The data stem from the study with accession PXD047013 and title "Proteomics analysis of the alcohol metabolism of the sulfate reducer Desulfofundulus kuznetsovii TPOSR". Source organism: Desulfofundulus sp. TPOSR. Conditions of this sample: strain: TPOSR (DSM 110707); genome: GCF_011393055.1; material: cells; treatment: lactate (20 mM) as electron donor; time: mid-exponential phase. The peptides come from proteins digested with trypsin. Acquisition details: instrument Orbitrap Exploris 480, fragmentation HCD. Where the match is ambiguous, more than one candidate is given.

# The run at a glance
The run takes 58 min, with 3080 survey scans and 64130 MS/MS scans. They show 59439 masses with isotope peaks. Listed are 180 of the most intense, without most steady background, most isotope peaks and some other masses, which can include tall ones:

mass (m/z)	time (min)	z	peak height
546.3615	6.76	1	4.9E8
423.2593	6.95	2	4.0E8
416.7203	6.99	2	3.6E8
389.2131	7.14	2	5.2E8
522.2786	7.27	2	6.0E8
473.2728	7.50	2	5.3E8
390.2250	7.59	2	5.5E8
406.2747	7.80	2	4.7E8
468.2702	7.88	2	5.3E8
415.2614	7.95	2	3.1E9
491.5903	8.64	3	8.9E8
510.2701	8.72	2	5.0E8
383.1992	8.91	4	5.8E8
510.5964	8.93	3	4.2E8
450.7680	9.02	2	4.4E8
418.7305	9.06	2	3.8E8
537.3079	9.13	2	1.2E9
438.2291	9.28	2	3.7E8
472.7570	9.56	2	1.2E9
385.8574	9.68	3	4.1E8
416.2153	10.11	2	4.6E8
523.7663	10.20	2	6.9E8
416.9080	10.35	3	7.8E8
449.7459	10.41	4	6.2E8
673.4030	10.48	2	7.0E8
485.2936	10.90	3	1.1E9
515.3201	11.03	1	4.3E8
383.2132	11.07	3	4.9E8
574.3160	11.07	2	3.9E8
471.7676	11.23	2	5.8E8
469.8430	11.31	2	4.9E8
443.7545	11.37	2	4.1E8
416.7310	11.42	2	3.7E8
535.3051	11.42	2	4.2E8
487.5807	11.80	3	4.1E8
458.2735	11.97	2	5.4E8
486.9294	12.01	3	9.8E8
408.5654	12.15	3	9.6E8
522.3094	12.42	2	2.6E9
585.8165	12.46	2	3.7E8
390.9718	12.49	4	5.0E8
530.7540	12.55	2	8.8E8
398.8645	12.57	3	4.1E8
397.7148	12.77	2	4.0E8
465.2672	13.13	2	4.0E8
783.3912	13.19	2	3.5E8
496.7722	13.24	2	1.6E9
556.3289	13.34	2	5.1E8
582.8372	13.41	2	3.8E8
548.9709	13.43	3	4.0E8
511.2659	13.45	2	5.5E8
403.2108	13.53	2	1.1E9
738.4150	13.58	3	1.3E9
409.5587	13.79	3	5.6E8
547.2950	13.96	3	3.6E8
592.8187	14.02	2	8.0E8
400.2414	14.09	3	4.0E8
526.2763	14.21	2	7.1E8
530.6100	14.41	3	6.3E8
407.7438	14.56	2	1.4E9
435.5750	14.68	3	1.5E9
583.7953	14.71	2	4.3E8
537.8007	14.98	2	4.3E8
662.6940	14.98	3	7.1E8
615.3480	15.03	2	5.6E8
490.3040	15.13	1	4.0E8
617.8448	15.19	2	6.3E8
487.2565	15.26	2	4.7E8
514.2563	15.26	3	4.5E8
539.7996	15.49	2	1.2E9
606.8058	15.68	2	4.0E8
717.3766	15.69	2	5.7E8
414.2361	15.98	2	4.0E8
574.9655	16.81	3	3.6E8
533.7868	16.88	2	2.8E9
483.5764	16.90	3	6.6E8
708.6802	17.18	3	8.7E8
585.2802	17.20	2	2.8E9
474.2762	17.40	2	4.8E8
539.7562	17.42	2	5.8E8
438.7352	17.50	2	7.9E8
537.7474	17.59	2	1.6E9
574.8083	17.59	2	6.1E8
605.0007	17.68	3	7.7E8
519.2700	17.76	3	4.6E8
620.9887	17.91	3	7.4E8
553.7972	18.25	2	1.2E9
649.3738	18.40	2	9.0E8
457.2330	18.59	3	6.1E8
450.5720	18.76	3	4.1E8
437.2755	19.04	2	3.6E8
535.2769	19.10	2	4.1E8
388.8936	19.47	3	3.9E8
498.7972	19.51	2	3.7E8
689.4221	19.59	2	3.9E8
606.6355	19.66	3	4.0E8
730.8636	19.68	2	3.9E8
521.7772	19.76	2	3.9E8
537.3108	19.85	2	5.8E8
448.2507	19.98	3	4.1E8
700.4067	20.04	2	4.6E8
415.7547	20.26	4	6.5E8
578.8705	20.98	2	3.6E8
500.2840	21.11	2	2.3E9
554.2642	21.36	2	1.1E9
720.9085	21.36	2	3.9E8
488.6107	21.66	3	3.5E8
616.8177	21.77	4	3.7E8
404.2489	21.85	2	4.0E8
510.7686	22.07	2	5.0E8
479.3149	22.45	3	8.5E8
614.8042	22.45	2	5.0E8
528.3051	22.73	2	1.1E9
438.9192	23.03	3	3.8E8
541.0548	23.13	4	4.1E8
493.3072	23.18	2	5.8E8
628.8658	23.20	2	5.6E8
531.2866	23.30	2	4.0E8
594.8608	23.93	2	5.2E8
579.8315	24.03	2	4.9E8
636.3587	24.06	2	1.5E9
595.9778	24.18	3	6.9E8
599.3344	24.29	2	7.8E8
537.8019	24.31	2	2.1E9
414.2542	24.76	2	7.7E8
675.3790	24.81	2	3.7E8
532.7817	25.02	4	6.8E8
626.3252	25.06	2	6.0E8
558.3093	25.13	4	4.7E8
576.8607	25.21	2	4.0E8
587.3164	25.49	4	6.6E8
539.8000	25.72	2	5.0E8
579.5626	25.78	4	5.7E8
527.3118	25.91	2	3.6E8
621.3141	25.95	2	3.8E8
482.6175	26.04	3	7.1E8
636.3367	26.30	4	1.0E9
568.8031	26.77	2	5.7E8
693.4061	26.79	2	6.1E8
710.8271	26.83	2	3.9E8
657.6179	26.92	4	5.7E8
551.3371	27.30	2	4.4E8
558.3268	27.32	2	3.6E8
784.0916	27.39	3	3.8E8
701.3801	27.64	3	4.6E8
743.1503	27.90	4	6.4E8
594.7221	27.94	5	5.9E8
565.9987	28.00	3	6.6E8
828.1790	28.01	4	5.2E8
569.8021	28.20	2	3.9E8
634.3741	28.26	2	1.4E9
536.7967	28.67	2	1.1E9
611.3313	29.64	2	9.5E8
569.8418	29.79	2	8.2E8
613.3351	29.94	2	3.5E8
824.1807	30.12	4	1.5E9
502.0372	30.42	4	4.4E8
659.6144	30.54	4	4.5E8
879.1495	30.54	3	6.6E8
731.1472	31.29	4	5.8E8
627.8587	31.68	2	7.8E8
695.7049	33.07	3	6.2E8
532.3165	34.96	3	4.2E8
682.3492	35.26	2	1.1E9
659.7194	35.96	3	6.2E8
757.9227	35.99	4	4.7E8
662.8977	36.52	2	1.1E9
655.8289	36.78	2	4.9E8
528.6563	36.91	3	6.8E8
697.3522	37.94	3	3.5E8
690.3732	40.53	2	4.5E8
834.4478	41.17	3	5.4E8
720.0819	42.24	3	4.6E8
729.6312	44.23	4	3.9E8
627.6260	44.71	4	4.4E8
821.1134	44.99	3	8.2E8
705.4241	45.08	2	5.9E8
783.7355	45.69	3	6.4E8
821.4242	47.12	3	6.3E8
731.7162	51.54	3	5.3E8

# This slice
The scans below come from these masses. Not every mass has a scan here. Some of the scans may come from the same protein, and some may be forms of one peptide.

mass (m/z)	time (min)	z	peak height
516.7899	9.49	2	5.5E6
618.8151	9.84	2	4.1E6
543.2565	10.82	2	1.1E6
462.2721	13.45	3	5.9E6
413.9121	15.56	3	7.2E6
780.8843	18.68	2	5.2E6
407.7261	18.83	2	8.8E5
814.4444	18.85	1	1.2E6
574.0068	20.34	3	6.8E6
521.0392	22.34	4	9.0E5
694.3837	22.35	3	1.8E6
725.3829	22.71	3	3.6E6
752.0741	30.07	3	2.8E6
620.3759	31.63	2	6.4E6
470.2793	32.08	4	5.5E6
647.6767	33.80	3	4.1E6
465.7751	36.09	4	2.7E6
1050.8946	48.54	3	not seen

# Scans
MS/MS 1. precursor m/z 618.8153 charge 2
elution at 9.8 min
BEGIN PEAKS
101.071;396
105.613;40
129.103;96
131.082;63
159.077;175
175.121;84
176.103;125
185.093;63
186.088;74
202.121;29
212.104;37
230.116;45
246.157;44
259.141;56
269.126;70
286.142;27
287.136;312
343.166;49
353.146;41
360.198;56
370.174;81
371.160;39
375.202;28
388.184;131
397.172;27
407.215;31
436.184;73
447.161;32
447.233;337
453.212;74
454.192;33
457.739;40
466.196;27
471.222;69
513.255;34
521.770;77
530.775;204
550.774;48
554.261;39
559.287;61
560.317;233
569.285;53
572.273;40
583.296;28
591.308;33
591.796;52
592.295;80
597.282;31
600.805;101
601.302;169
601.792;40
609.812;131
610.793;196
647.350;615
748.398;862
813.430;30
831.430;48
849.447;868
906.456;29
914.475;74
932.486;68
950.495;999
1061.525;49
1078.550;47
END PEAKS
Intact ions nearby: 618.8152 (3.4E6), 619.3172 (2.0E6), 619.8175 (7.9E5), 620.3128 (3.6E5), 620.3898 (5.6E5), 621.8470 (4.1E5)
Interpreted peaks: 101.071 [imm(Q)]; 131.082 [a2]; 159.077 [b2]; 175.121 [y1]; 186.088 [int. GQ]; 202.121 [int. QT-CO]; 212.104 [int. QT-H2O]; 230.116 [int. QT]; 246.157 [y2]; 259.141 [a3]; 269.126 [b3-H2O]; 287.136 [b3]; 360.198 [y3]; 370.174 [b4-H2O]; 371.160 [b4-NH3]; 388.184 [b4]; 447.233 [y4]; 471.222 [b5-H2O]; 530.775 [y10-H2O^2]; 559.287 [y11-H2O^2]; 560.317 [y5]; 572.273 [b6-H2O]; 609.812 [parent-H2O^2]; 647.350 [y6]; 748.398 [y7]; 831.430 [y8-H2O]; 849.447 [y8]; 932.486 [y9-H2O]; 950.495 [y9]; 1061.525 [y10-NH3]; 1078.550 [y10]
Peptide call: TGQTTTSLSNAR [0.99]

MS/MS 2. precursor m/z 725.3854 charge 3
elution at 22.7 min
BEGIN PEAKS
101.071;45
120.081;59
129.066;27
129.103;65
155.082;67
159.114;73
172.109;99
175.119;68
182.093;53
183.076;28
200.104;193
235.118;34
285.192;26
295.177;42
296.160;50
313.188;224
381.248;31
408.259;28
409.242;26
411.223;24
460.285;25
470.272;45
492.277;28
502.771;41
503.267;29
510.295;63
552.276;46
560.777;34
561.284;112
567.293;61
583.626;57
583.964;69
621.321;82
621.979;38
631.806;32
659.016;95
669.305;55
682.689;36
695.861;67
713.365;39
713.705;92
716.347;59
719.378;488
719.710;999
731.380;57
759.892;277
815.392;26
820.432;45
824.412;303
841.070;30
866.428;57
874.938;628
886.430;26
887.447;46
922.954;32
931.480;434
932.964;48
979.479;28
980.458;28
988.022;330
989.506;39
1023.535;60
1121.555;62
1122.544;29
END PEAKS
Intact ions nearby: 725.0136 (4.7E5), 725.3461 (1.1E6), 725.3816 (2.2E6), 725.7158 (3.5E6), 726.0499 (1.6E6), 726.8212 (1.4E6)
Interpreted peaks: 101.071 [a1]; 129.066 [int. GA]; 172.109 [a2]; 175.119 [y1]; 182.093 [b2-H2O]; 183.076 [b2-NH3]; 200.104 [b2]; 285.192 [a3]; 295.177 [b3-H2O]; 296.160 [b3-NH3]; 313.188 [b3]; 408.259 [b4-H2O]; 409.242 [b4-NH3]; 460.285 [y4]; 470.272 [int. RAEI]; 502.771 [y9^2]; 510.295 [b5-NH3]; 567.293 [y10^2]; 621.321 [y17^3]; 659.016 [y18^3]; 695.861 [y12^2]; 719.378 [parent-H2O^3]; 719.710 [parent-NH3^3]; 731.380 [y13^2]; 759.892 [y14^2]; 824.412 [y15^2]; 866.428 [y16-NH3^2]; 874.938 [y16^2]; 931.480 [y17^2]; 988.022 [y18^2]; 1023.535 [y19^2]
Peptide call: QALLTEGAKEEMGRAEITAR [0.99]

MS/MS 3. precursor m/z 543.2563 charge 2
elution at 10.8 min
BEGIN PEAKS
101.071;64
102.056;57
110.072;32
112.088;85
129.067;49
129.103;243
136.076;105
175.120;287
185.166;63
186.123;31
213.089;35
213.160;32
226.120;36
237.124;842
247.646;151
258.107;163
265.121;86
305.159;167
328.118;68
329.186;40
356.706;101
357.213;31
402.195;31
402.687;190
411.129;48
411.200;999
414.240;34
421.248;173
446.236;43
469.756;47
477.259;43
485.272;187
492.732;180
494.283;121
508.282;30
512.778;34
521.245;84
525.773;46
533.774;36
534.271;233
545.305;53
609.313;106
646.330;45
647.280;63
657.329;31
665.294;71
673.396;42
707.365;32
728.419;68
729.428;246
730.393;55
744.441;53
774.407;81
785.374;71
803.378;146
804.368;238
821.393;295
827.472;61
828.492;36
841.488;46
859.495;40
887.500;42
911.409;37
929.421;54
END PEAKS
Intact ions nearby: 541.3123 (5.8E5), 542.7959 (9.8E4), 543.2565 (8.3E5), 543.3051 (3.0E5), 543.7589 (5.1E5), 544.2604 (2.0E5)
Interpreted peaks: 112.088 [imm(R-NH3)]; 136.076 [imm(Y)]; 175.120 [y1]; 213.089 [int. PD]; 237.124 [a2]; 265.121 [b2]; 305.159 [y4^2]; 402.195 [y6-H2O^2]; 402.687 [y6-NH3^2]; 411.200 [y6^2]; 477.259 [y3-NH3]; 492.732 [y7^2]; 494.283 [y3]; 609.313 [y4]; 647.280 [int. PDDYR]; 803.378 [y6-H2O]; 804.368 [y6-NH3]; 821.393 [y6]
Peptide call: TYPDDYRR [0.95]

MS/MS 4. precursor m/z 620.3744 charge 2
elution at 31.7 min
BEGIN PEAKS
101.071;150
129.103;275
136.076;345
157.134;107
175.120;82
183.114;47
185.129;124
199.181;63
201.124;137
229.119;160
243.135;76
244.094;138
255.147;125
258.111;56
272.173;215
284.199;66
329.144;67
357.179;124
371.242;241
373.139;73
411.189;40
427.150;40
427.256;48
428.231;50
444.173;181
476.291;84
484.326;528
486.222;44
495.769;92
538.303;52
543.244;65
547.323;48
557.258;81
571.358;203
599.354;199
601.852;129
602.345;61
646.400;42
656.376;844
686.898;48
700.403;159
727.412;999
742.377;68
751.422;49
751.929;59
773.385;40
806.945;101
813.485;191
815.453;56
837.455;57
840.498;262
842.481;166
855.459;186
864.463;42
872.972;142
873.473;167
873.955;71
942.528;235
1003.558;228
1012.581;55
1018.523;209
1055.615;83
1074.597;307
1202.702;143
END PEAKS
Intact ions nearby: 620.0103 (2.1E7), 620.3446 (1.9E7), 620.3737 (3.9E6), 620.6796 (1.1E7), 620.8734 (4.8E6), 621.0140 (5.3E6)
Interpreted peaks: 157.134 [a2]; 175.120 [y1]; 185.129 [b2]; 427.256 [b4]; 571.358 [y5]; 700.403 [y6]; 813.485 [y7]; 942.528 [y8]; 1055.615 [y9]
Peptide call: ALIEIEPVISR [0.90]
Likely also present: IDQEAVKAYIAGDIVPR (3+, m/z 620.01): 229.119 [b2]; 272.173 [y2]; 357.179 [b3]; 371.242 [y3]; 484.326 [y4]; 486.222 [b4]; 557.258 [b5]; 599.354 [y5]; 656.376 [y6]; 727.412 [y7]; 840.498 [y8]; 855.459 [b8]; 1003.558 [y9]; 1018.523 [b9]; 1074.597 [y10]; 1202.702 [y11]

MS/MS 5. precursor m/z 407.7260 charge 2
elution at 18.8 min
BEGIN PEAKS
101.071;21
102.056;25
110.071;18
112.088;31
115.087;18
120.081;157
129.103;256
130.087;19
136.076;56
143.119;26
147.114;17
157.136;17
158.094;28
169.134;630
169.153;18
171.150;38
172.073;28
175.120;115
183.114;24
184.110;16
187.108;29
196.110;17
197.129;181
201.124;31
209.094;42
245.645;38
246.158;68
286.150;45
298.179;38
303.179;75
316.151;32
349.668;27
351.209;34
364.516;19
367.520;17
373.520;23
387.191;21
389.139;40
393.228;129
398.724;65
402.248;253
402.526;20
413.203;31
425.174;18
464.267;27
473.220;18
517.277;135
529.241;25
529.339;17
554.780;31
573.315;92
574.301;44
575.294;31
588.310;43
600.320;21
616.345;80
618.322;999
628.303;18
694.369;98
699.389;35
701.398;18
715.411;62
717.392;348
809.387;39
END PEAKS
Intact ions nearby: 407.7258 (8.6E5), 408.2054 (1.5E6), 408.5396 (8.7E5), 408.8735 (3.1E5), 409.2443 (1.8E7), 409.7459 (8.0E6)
Interpreted peaks: 112.088 [imm(R-NH3)]; 158.094 [y1-NH3]; 169.134 [a2]; 175.120 [y1]; 183.114 [int. VT-H2O]; 197.129 [b2]; 201.124 [int. VT]; 286.150 [y3-NH3]; 298.179 [b3]; 303.179 [y3]; 316.151 [int. VTD]; 387.191 [int. TDVA]; 398.724 [parent-H2O^2]; 402.248 [y4]; 413.203 [b4]; 517.277 [y5]; 618.322 [y6]; 717.392 [y7]
Peptide call: PVTDVAGR [0.99]

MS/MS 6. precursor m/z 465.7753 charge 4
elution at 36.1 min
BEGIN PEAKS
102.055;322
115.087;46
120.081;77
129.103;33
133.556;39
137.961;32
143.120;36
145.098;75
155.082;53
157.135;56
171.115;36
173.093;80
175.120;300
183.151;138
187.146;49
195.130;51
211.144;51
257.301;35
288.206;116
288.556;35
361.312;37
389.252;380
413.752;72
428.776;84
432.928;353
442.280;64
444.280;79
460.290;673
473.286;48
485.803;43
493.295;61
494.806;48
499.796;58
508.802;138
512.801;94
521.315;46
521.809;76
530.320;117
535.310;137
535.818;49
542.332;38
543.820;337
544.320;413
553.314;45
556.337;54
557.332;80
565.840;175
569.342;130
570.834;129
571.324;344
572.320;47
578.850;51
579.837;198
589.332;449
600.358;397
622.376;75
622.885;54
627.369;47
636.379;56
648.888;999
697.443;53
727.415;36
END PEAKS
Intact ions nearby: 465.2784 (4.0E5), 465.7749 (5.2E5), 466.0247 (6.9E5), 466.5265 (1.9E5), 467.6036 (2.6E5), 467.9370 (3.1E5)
Interpreted peaks: 102.055 [imm(E)]; 120.081 [imm(F)]; 145.098 [int. TA-CO]; 155.082 [int. TA-H2O]; 157.135 [a2]; 173.093 [int. TA]; 175.120 [y1]; 195.130 [y3^2]; 288.206 [y2]; 389.252 [y3]; 413.752 [b7-H2O^2]; 442.280 [y4-H2O]; 460.290 [y4]; 473.286 [b8^2]; 499.796 [b9-H2O^2]; 508.802 [b9^2]; 535.310 [b10-H2O^2]; 544.320 [b10^2]; 569.342 [b5]; 570.834 [b11-H2O^2]; 571.324 [y5-H2O]; 579.837 [b11^2]; 589.332 [y5]; 627.369 [b12-H2O^2]; 636.379 [b12^2]; 697.443 [b6]; 727.415 [b14-H2O^2]
Peptide call: AIRIDKFTAAALEATLR [0.99]

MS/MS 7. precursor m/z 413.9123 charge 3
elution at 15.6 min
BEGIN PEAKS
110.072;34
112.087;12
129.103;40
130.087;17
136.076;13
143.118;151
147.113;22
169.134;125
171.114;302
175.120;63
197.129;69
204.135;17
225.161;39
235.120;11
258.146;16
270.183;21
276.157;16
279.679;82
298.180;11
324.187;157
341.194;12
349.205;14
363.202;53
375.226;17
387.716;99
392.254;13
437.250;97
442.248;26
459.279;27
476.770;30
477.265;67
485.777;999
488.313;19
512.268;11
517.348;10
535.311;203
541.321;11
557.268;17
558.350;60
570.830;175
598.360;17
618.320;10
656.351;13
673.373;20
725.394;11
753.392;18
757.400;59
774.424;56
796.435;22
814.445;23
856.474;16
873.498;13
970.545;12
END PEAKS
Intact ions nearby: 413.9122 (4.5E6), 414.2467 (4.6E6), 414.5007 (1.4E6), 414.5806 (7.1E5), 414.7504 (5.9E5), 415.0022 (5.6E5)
Interpreted peaks: 112.087 [imm(R-NH3)]; 143.118 [a2]; 169.134 [int. VP-CO]; 171.114 [b2]; 175.120 [y1]; 197.129 [int. VP]; 270.183 [b3]; 279.679 [y5^2]; 298.180 [int. PVT]; 324.187 [y9^3]; 387.716 [y7^2]; 437.250 [y8^2]; 459.279 [y4]; 476.770 [y9-H2O^2]; 477.265 [y9-NH3^2]; 485.777 [y9^2]; 535.311 [y10^2]; 541.321 [y5-NH3]; 558.350 [y5]; 570.830 [y11^2]; 656.351 [y6-NH3]; 673.373 [y6]; 757.400 [y7-NH3]; 774.424 [y7]; 856.474 [y8-NH3]; 873.498 [y8]; 970.545 [y9]
Peptide call: VAVPVTDVAGRR [0.99]

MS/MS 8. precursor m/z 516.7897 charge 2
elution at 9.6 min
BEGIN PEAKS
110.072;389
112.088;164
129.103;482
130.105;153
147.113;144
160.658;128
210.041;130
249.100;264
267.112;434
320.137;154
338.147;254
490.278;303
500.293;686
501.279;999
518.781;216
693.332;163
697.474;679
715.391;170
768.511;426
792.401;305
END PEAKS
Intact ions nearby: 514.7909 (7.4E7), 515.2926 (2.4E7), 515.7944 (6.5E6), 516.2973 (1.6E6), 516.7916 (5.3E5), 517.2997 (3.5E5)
Interpreted peaks: nothing assigned
Peptide call: no reliable match

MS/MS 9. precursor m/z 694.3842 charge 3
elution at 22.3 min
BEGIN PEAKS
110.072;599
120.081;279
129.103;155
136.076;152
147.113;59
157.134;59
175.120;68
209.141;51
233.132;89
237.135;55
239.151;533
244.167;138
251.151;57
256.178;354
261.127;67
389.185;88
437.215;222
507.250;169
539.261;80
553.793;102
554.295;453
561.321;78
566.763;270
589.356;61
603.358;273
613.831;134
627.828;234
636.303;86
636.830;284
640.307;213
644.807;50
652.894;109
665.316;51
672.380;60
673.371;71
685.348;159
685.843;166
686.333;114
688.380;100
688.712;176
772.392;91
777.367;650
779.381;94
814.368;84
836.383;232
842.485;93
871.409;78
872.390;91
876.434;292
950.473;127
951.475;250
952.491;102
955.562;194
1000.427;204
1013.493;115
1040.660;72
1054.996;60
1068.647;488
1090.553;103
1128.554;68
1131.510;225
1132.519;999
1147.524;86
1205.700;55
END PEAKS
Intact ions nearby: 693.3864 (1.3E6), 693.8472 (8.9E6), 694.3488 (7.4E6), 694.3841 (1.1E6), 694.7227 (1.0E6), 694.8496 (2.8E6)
Interpreted peaks: 110.072 [imm(H)]; 136.076 [imm(Y)]; 157.134 [a2]; 175.120 [y1]; 261.127 [y4-H2O^2]; 389.185 [y6^2]; 507.250 [y8^2]; 539.261 [y4]; 603.358 [b11^2]; 640.307 [y5]; 652.894 [b12^2]; 688.380 [parent-H2O^3]; 688.712 [parent-NH3^3]; 777.367 [y6]; 842.485 [b8]; 876.434 [y7]; 955.562 [b9]; 1013.493 [y8]; 1068.647 [b10]; 1205.700 [b11]
Peptide call: AITDRTALLLHVHTSNYR [0.90]

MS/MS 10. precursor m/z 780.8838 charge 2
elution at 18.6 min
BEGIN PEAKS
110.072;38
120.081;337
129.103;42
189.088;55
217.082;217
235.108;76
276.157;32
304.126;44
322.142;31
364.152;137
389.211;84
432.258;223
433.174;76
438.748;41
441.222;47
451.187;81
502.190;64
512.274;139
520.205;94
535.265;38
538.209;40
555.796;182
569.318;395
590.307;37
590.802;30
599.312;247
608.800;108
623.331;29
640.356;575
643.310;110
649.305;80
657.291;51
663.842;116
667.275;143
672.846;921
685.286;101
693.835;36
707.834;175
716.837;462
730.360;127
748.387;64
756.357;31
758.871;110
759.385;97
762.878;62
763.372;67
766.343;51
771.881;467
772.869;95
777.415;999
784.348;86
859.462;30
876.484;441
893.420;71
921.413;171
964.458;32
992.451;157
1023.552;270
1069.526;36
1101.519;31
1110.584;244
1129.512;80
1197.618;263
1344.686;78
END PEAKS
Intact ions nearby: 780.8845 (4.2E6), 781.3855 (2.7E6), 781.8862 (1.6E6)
Interpreted peaks: nothing assigned
Peptide call: unassigned

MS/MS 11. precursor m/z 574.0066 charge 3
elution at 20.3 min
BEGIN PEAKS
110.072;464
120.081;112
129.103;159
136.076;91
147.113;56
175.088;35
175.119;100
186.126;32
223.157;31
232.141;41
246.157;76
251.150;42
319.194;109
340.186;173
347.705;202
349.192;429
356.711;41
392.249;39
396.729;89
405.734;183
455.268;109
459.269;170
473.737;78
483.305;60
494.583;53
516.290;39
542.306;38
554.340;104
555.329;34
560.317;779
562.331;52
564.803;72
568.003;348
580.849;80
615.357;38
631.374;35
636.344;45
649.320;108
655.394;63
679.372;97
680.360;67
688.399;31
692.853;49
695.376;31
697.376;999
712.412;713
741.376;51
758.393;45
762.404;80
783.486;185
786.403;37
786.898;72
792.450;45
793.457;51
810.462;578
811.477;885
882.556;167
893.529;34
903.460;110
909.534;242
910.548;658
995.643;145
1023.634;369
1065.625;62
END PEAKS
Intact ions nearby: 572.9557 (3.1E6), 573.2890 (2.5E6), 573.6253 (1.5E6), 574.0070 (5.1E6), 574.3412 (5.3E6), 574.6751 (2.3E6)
Interpreted peaks: 110.072 [imm(H)]; 175.119 [y1]; 223.157 [int. LH-CO]; 232.141 [y2]; 251.150 [int. LH]; 319.194 [b6-H2O^2]; 340.186 [y6-H2O^2]; 347.705 [b7-H2O^2]; 349.192 [y6^2]; 356.711 [b7^2]; 396.729 [y7-H2O^2]; 405.734 [y7^2]; 455.268 [y8^2]; 459.269 [y4]; 483.305 [b4]; 542.306 [y5-H2O]; 554.340 [b5]; 560.317 [y5]; 568.003 [parent-H2O^3]; 580.849 [b11^2]; 631.374 [b12^2]; 655.394 [b6]; 679.372 [y6-H2O]; 688.399 [b13^2]; 697.376 [y6]; 712.412 [b7]; 783.486 [a8]; 792.450 [y7-H2O]; 810.462 [y7]; 811.477 [b8]; 882.556 [a9]; 893.529 [b9-NH3]; 909.534 [y8]; 910.548 [b9]; 995.643 [a10]; 1023.634 [b10]; 1065.625 [y10]
Peptide call: RVINATGVVLHTNLGR [0.99]

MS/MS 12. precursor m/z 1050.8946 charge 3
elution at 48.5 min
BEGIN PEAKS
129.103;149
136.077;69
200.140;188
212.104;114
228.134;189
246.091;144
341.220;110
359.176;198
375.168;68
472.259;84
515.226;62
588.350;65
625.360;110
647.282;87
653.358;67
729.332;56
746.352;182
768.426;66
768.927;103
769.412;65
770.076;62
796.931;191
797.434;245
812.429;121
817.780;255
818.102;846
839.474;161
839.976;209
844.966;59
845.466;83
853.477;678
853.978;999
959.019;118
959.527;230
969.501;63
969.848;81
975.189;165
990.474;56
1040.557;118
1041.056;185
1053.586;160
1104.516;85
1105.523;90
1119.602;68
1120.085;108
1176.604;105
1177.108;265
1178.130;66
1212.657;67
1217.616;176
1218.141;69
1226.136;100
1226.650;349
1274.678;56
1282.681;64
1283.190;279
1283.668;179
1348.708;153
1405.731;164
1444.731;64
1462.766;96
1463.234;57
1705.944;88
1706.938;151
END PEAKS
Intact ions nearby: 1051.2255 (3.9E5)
Interpreted peaks: nothing assigned
Peptide call: unidentified

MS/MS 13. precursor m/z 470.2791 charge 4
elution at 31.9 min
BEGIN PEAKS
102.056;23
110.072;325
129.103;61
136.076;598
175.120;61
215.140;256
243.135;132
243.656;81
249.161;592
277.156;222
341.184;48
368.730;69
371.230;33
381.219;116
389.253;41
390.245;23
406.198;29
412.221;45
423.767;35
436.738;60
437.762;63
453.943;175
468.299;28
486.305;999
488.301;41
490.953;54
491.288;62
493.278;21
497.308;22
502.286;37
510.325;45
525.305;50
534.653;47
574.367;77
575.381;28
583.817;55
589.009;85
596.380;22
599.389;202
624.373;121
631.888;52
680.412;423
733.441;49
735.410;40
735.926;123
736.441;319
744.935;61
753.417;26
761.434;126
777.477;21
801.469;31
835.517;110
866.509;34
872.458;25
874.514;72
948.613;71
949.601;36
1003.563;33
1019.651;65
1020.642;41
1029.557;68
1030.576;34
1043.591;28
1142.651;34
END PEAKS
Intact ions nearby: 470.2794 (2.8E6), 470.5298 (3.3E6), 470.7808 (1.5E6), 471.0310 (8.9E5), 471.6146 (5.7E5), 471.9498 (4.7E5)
Interpreted peaks: 102.056 [imm(E)]; 110.072 [imm(H)]; 136.076 [imm(Y)]; 175.120 [y1]; 215.140 [int. TL]; 243.135 [int. LE]; 243.656 [y4^2]; 249.161 [a2]; 277.156 [b2]; 341.184 [int. PDK]; 368.730 [y6^2]; 389.253 [y3]; 390.245 [b3]; 406.198 [int. YLE]; 412.221 [int. PDKA]; 453.943 [y12^3]; 468.299 [y4-H2O]; 486.305 [y4]; 510.325 [y9^2]; 525.305 [int. PDKAL]; 534.653 [y14^3]; 574.367 [y10^2]; 589.009 [y15^3]; 599.389 [y5]; 624.373 [int. PDKALV]; 631.888 [y11^2]; 680.412 [y12^2]; 735.926 [y13-H2O^2]; 736.441 [y6]; 744.935 [y13^2]; 801.469 [y14^2]; 835.517 [y7]; 948.613 [y8]; 1019.651 [y9]; 1043.591 [b9]; 1142.651 [b10]
Peptide call: LYLEPDKALVHIPTLR [0.99]

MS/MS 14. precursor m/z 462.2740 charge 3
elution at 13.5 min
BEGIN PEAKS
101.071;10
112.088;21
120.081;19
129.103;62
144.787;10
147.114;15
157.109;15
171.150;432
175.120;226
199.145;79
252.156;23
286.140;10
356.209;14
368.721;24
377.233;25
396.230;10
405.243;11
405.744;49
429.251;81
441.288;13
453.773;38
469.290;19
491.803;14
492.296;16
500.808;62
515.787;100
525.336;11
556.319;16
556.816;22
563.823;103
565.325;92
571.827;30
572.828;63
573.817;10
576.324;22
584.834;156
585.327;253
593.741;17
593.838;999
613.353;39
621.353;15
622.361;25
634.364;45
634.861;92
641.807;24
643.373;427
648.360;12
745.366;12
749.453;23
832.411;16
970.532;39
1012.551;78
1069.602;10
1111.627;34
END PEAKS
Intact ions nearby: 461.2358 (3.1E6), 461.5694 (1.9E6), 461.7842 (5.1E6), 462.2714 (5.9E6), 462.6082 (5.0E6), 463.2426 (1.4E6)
Interpreted peaks: 112.088 [imm(R-NH3)]; 157.109 [y1-H2O]; 171.150 [a2]; 175.120 [y1]; 199.145 [b2]; 252.156 [y4^2]; 286.140 [int. VGE]; 368.721 [b7-NH3^2]; 377.233 [b7^2]; 396.230 [y10^3]; 429.251 [y11^3]; 491.803 [y8-H2O^2]; 492.296 [y8-NH3^2]; 500.808 [y8^2]; 556.319 [y9-H2O^2]; 556.816 [y9-NH3^2]; 565.325 [y9^2]; 584.834 [y10-H2O^2]; 585.327 [y10-NH3^2]; 593.838 [y10^2]; 634.364 [y11-H2O^2]; 634.861 [y11-NH3^2]; 643.373 [y11^2]; 1111.627 [y9-H2O]
Peptide call: VVGEVIRETARR [0.99]

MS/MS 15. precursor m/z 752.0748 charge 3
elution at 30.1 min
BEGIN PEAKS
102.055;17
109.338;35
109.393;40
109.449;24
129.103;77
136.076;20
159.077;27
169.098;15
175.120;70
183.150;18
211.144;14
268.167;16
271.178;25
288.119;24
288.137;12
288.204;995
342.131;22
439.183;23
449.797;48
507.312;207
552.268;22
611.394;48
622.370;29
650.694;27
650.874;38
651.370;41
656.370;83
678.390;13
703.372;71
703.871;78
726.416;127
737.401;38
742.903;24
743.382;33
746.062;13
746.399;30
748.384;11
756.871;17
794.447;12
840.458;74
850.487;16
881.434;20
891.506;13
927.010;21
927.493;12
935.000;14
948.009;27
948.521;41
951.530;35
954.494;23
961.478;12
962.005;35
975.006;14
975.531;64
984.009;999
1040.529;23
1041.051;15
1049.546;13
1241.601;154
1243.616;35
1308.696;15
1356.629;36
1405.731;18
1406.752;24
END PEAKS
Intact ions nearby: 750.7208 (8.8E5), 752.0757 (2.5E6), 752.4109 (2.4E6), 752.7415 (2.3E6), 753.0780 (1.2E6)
Interpreted peaks: 102.055 [imm(E)]; 159.077 [b2]; 169.098 [int. PA]; 175.120 [y1]; 268.167 [int. PAV]; 271.178 [y2-NH3]; 288.119 [b3]; 288.137 [int. VMG]; 288.204 [y2]; 449.797 [y7^2]; 507.312 [y8^2]; 611.394 [y5-H2O]; 656.370 [y17^3]; 678.390 [y11^2]; 746.399 [parent-NH3^3]; 756.871 [b14^2]; 881.434 [b9-H2O]; 927.010 [y16-NH3^2]; 975.006 [b18-H2O^2]; 975.531 [y17-NH3^2]; 984.009 [b18^2]; 1241.601 [b12]; 1356.629 [b13]
Peptide call: TGEPAVMGRVQDDRLILDIR [0.90]

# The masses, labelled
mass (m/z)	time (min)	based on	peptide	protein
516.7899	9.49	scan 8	no label	-
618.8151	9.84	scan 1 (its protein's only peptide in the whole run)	TGQTTTSLSNAR	Peptidoglycan-N-acetylmuramic acid deacetylase (A0A1M6G751) (rests on one peptide)
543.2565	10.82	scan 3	TYPDDYRR	selA
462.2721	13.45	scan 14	VVGEVIRETARR	selA
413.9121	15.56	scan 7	VAVPVTDVAGRR	5-formyltetrahydrofolate cyclo-ligase (A0A1M6LVY5)
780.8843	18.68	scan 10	no label	-
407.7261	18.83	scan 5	PVTDVAGR	5-formyltetrahydrofolate cyclo-ligase (A0A1M6LVY5)
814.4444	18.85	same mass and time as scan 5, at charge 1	PVTDVAGR	5-formyltetrahydrofolate cyclo-ligase (A0A1M6LVY5)
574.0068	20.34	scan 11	RVINATGVVLHTNLGR	selA
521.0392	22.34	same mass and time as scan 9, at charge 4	AITDRTALLLHVHTSNYR	selA
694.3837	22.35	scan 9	AITDRTALLLHVHTSNYR	selA
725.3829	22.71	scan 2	QALLTEGAKEEMGRAEITAR	selA
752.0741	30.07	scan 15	TGEPAVMGRVQDDRLILDIR	selA
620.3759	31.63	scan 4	ALIEIEPVISR	selA
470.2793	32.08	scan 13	LYLEPDKALVHIPTLR	selA
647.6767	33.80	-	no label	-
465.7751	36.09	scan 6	AIRIDKFTAAALEATLR	selA
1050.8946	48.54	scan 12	no label	-

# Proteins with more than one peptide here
- Scans 2, 3, 4, 6, 9, 11, 13, 14 and 15: 9 peptides of L-seryl-tRNA(Sec) selenium transferase (selA, A0A1M6J5Z7, Desulfofundulus thermosubterraneus). These scans cover residues 47-78, 85-100, 209-234, 326-358, 386-396 and 430-449 of its 475 residues.
- Scans 5 and 7: 2 peptides of 5-formyltetrahydrofolate cyclo-ligase (SAMN02745219_03256, A0A1M6LVY5, Desulfofundulus thermosubterraneus). These scans cover residues 71-82 of its 191 residues.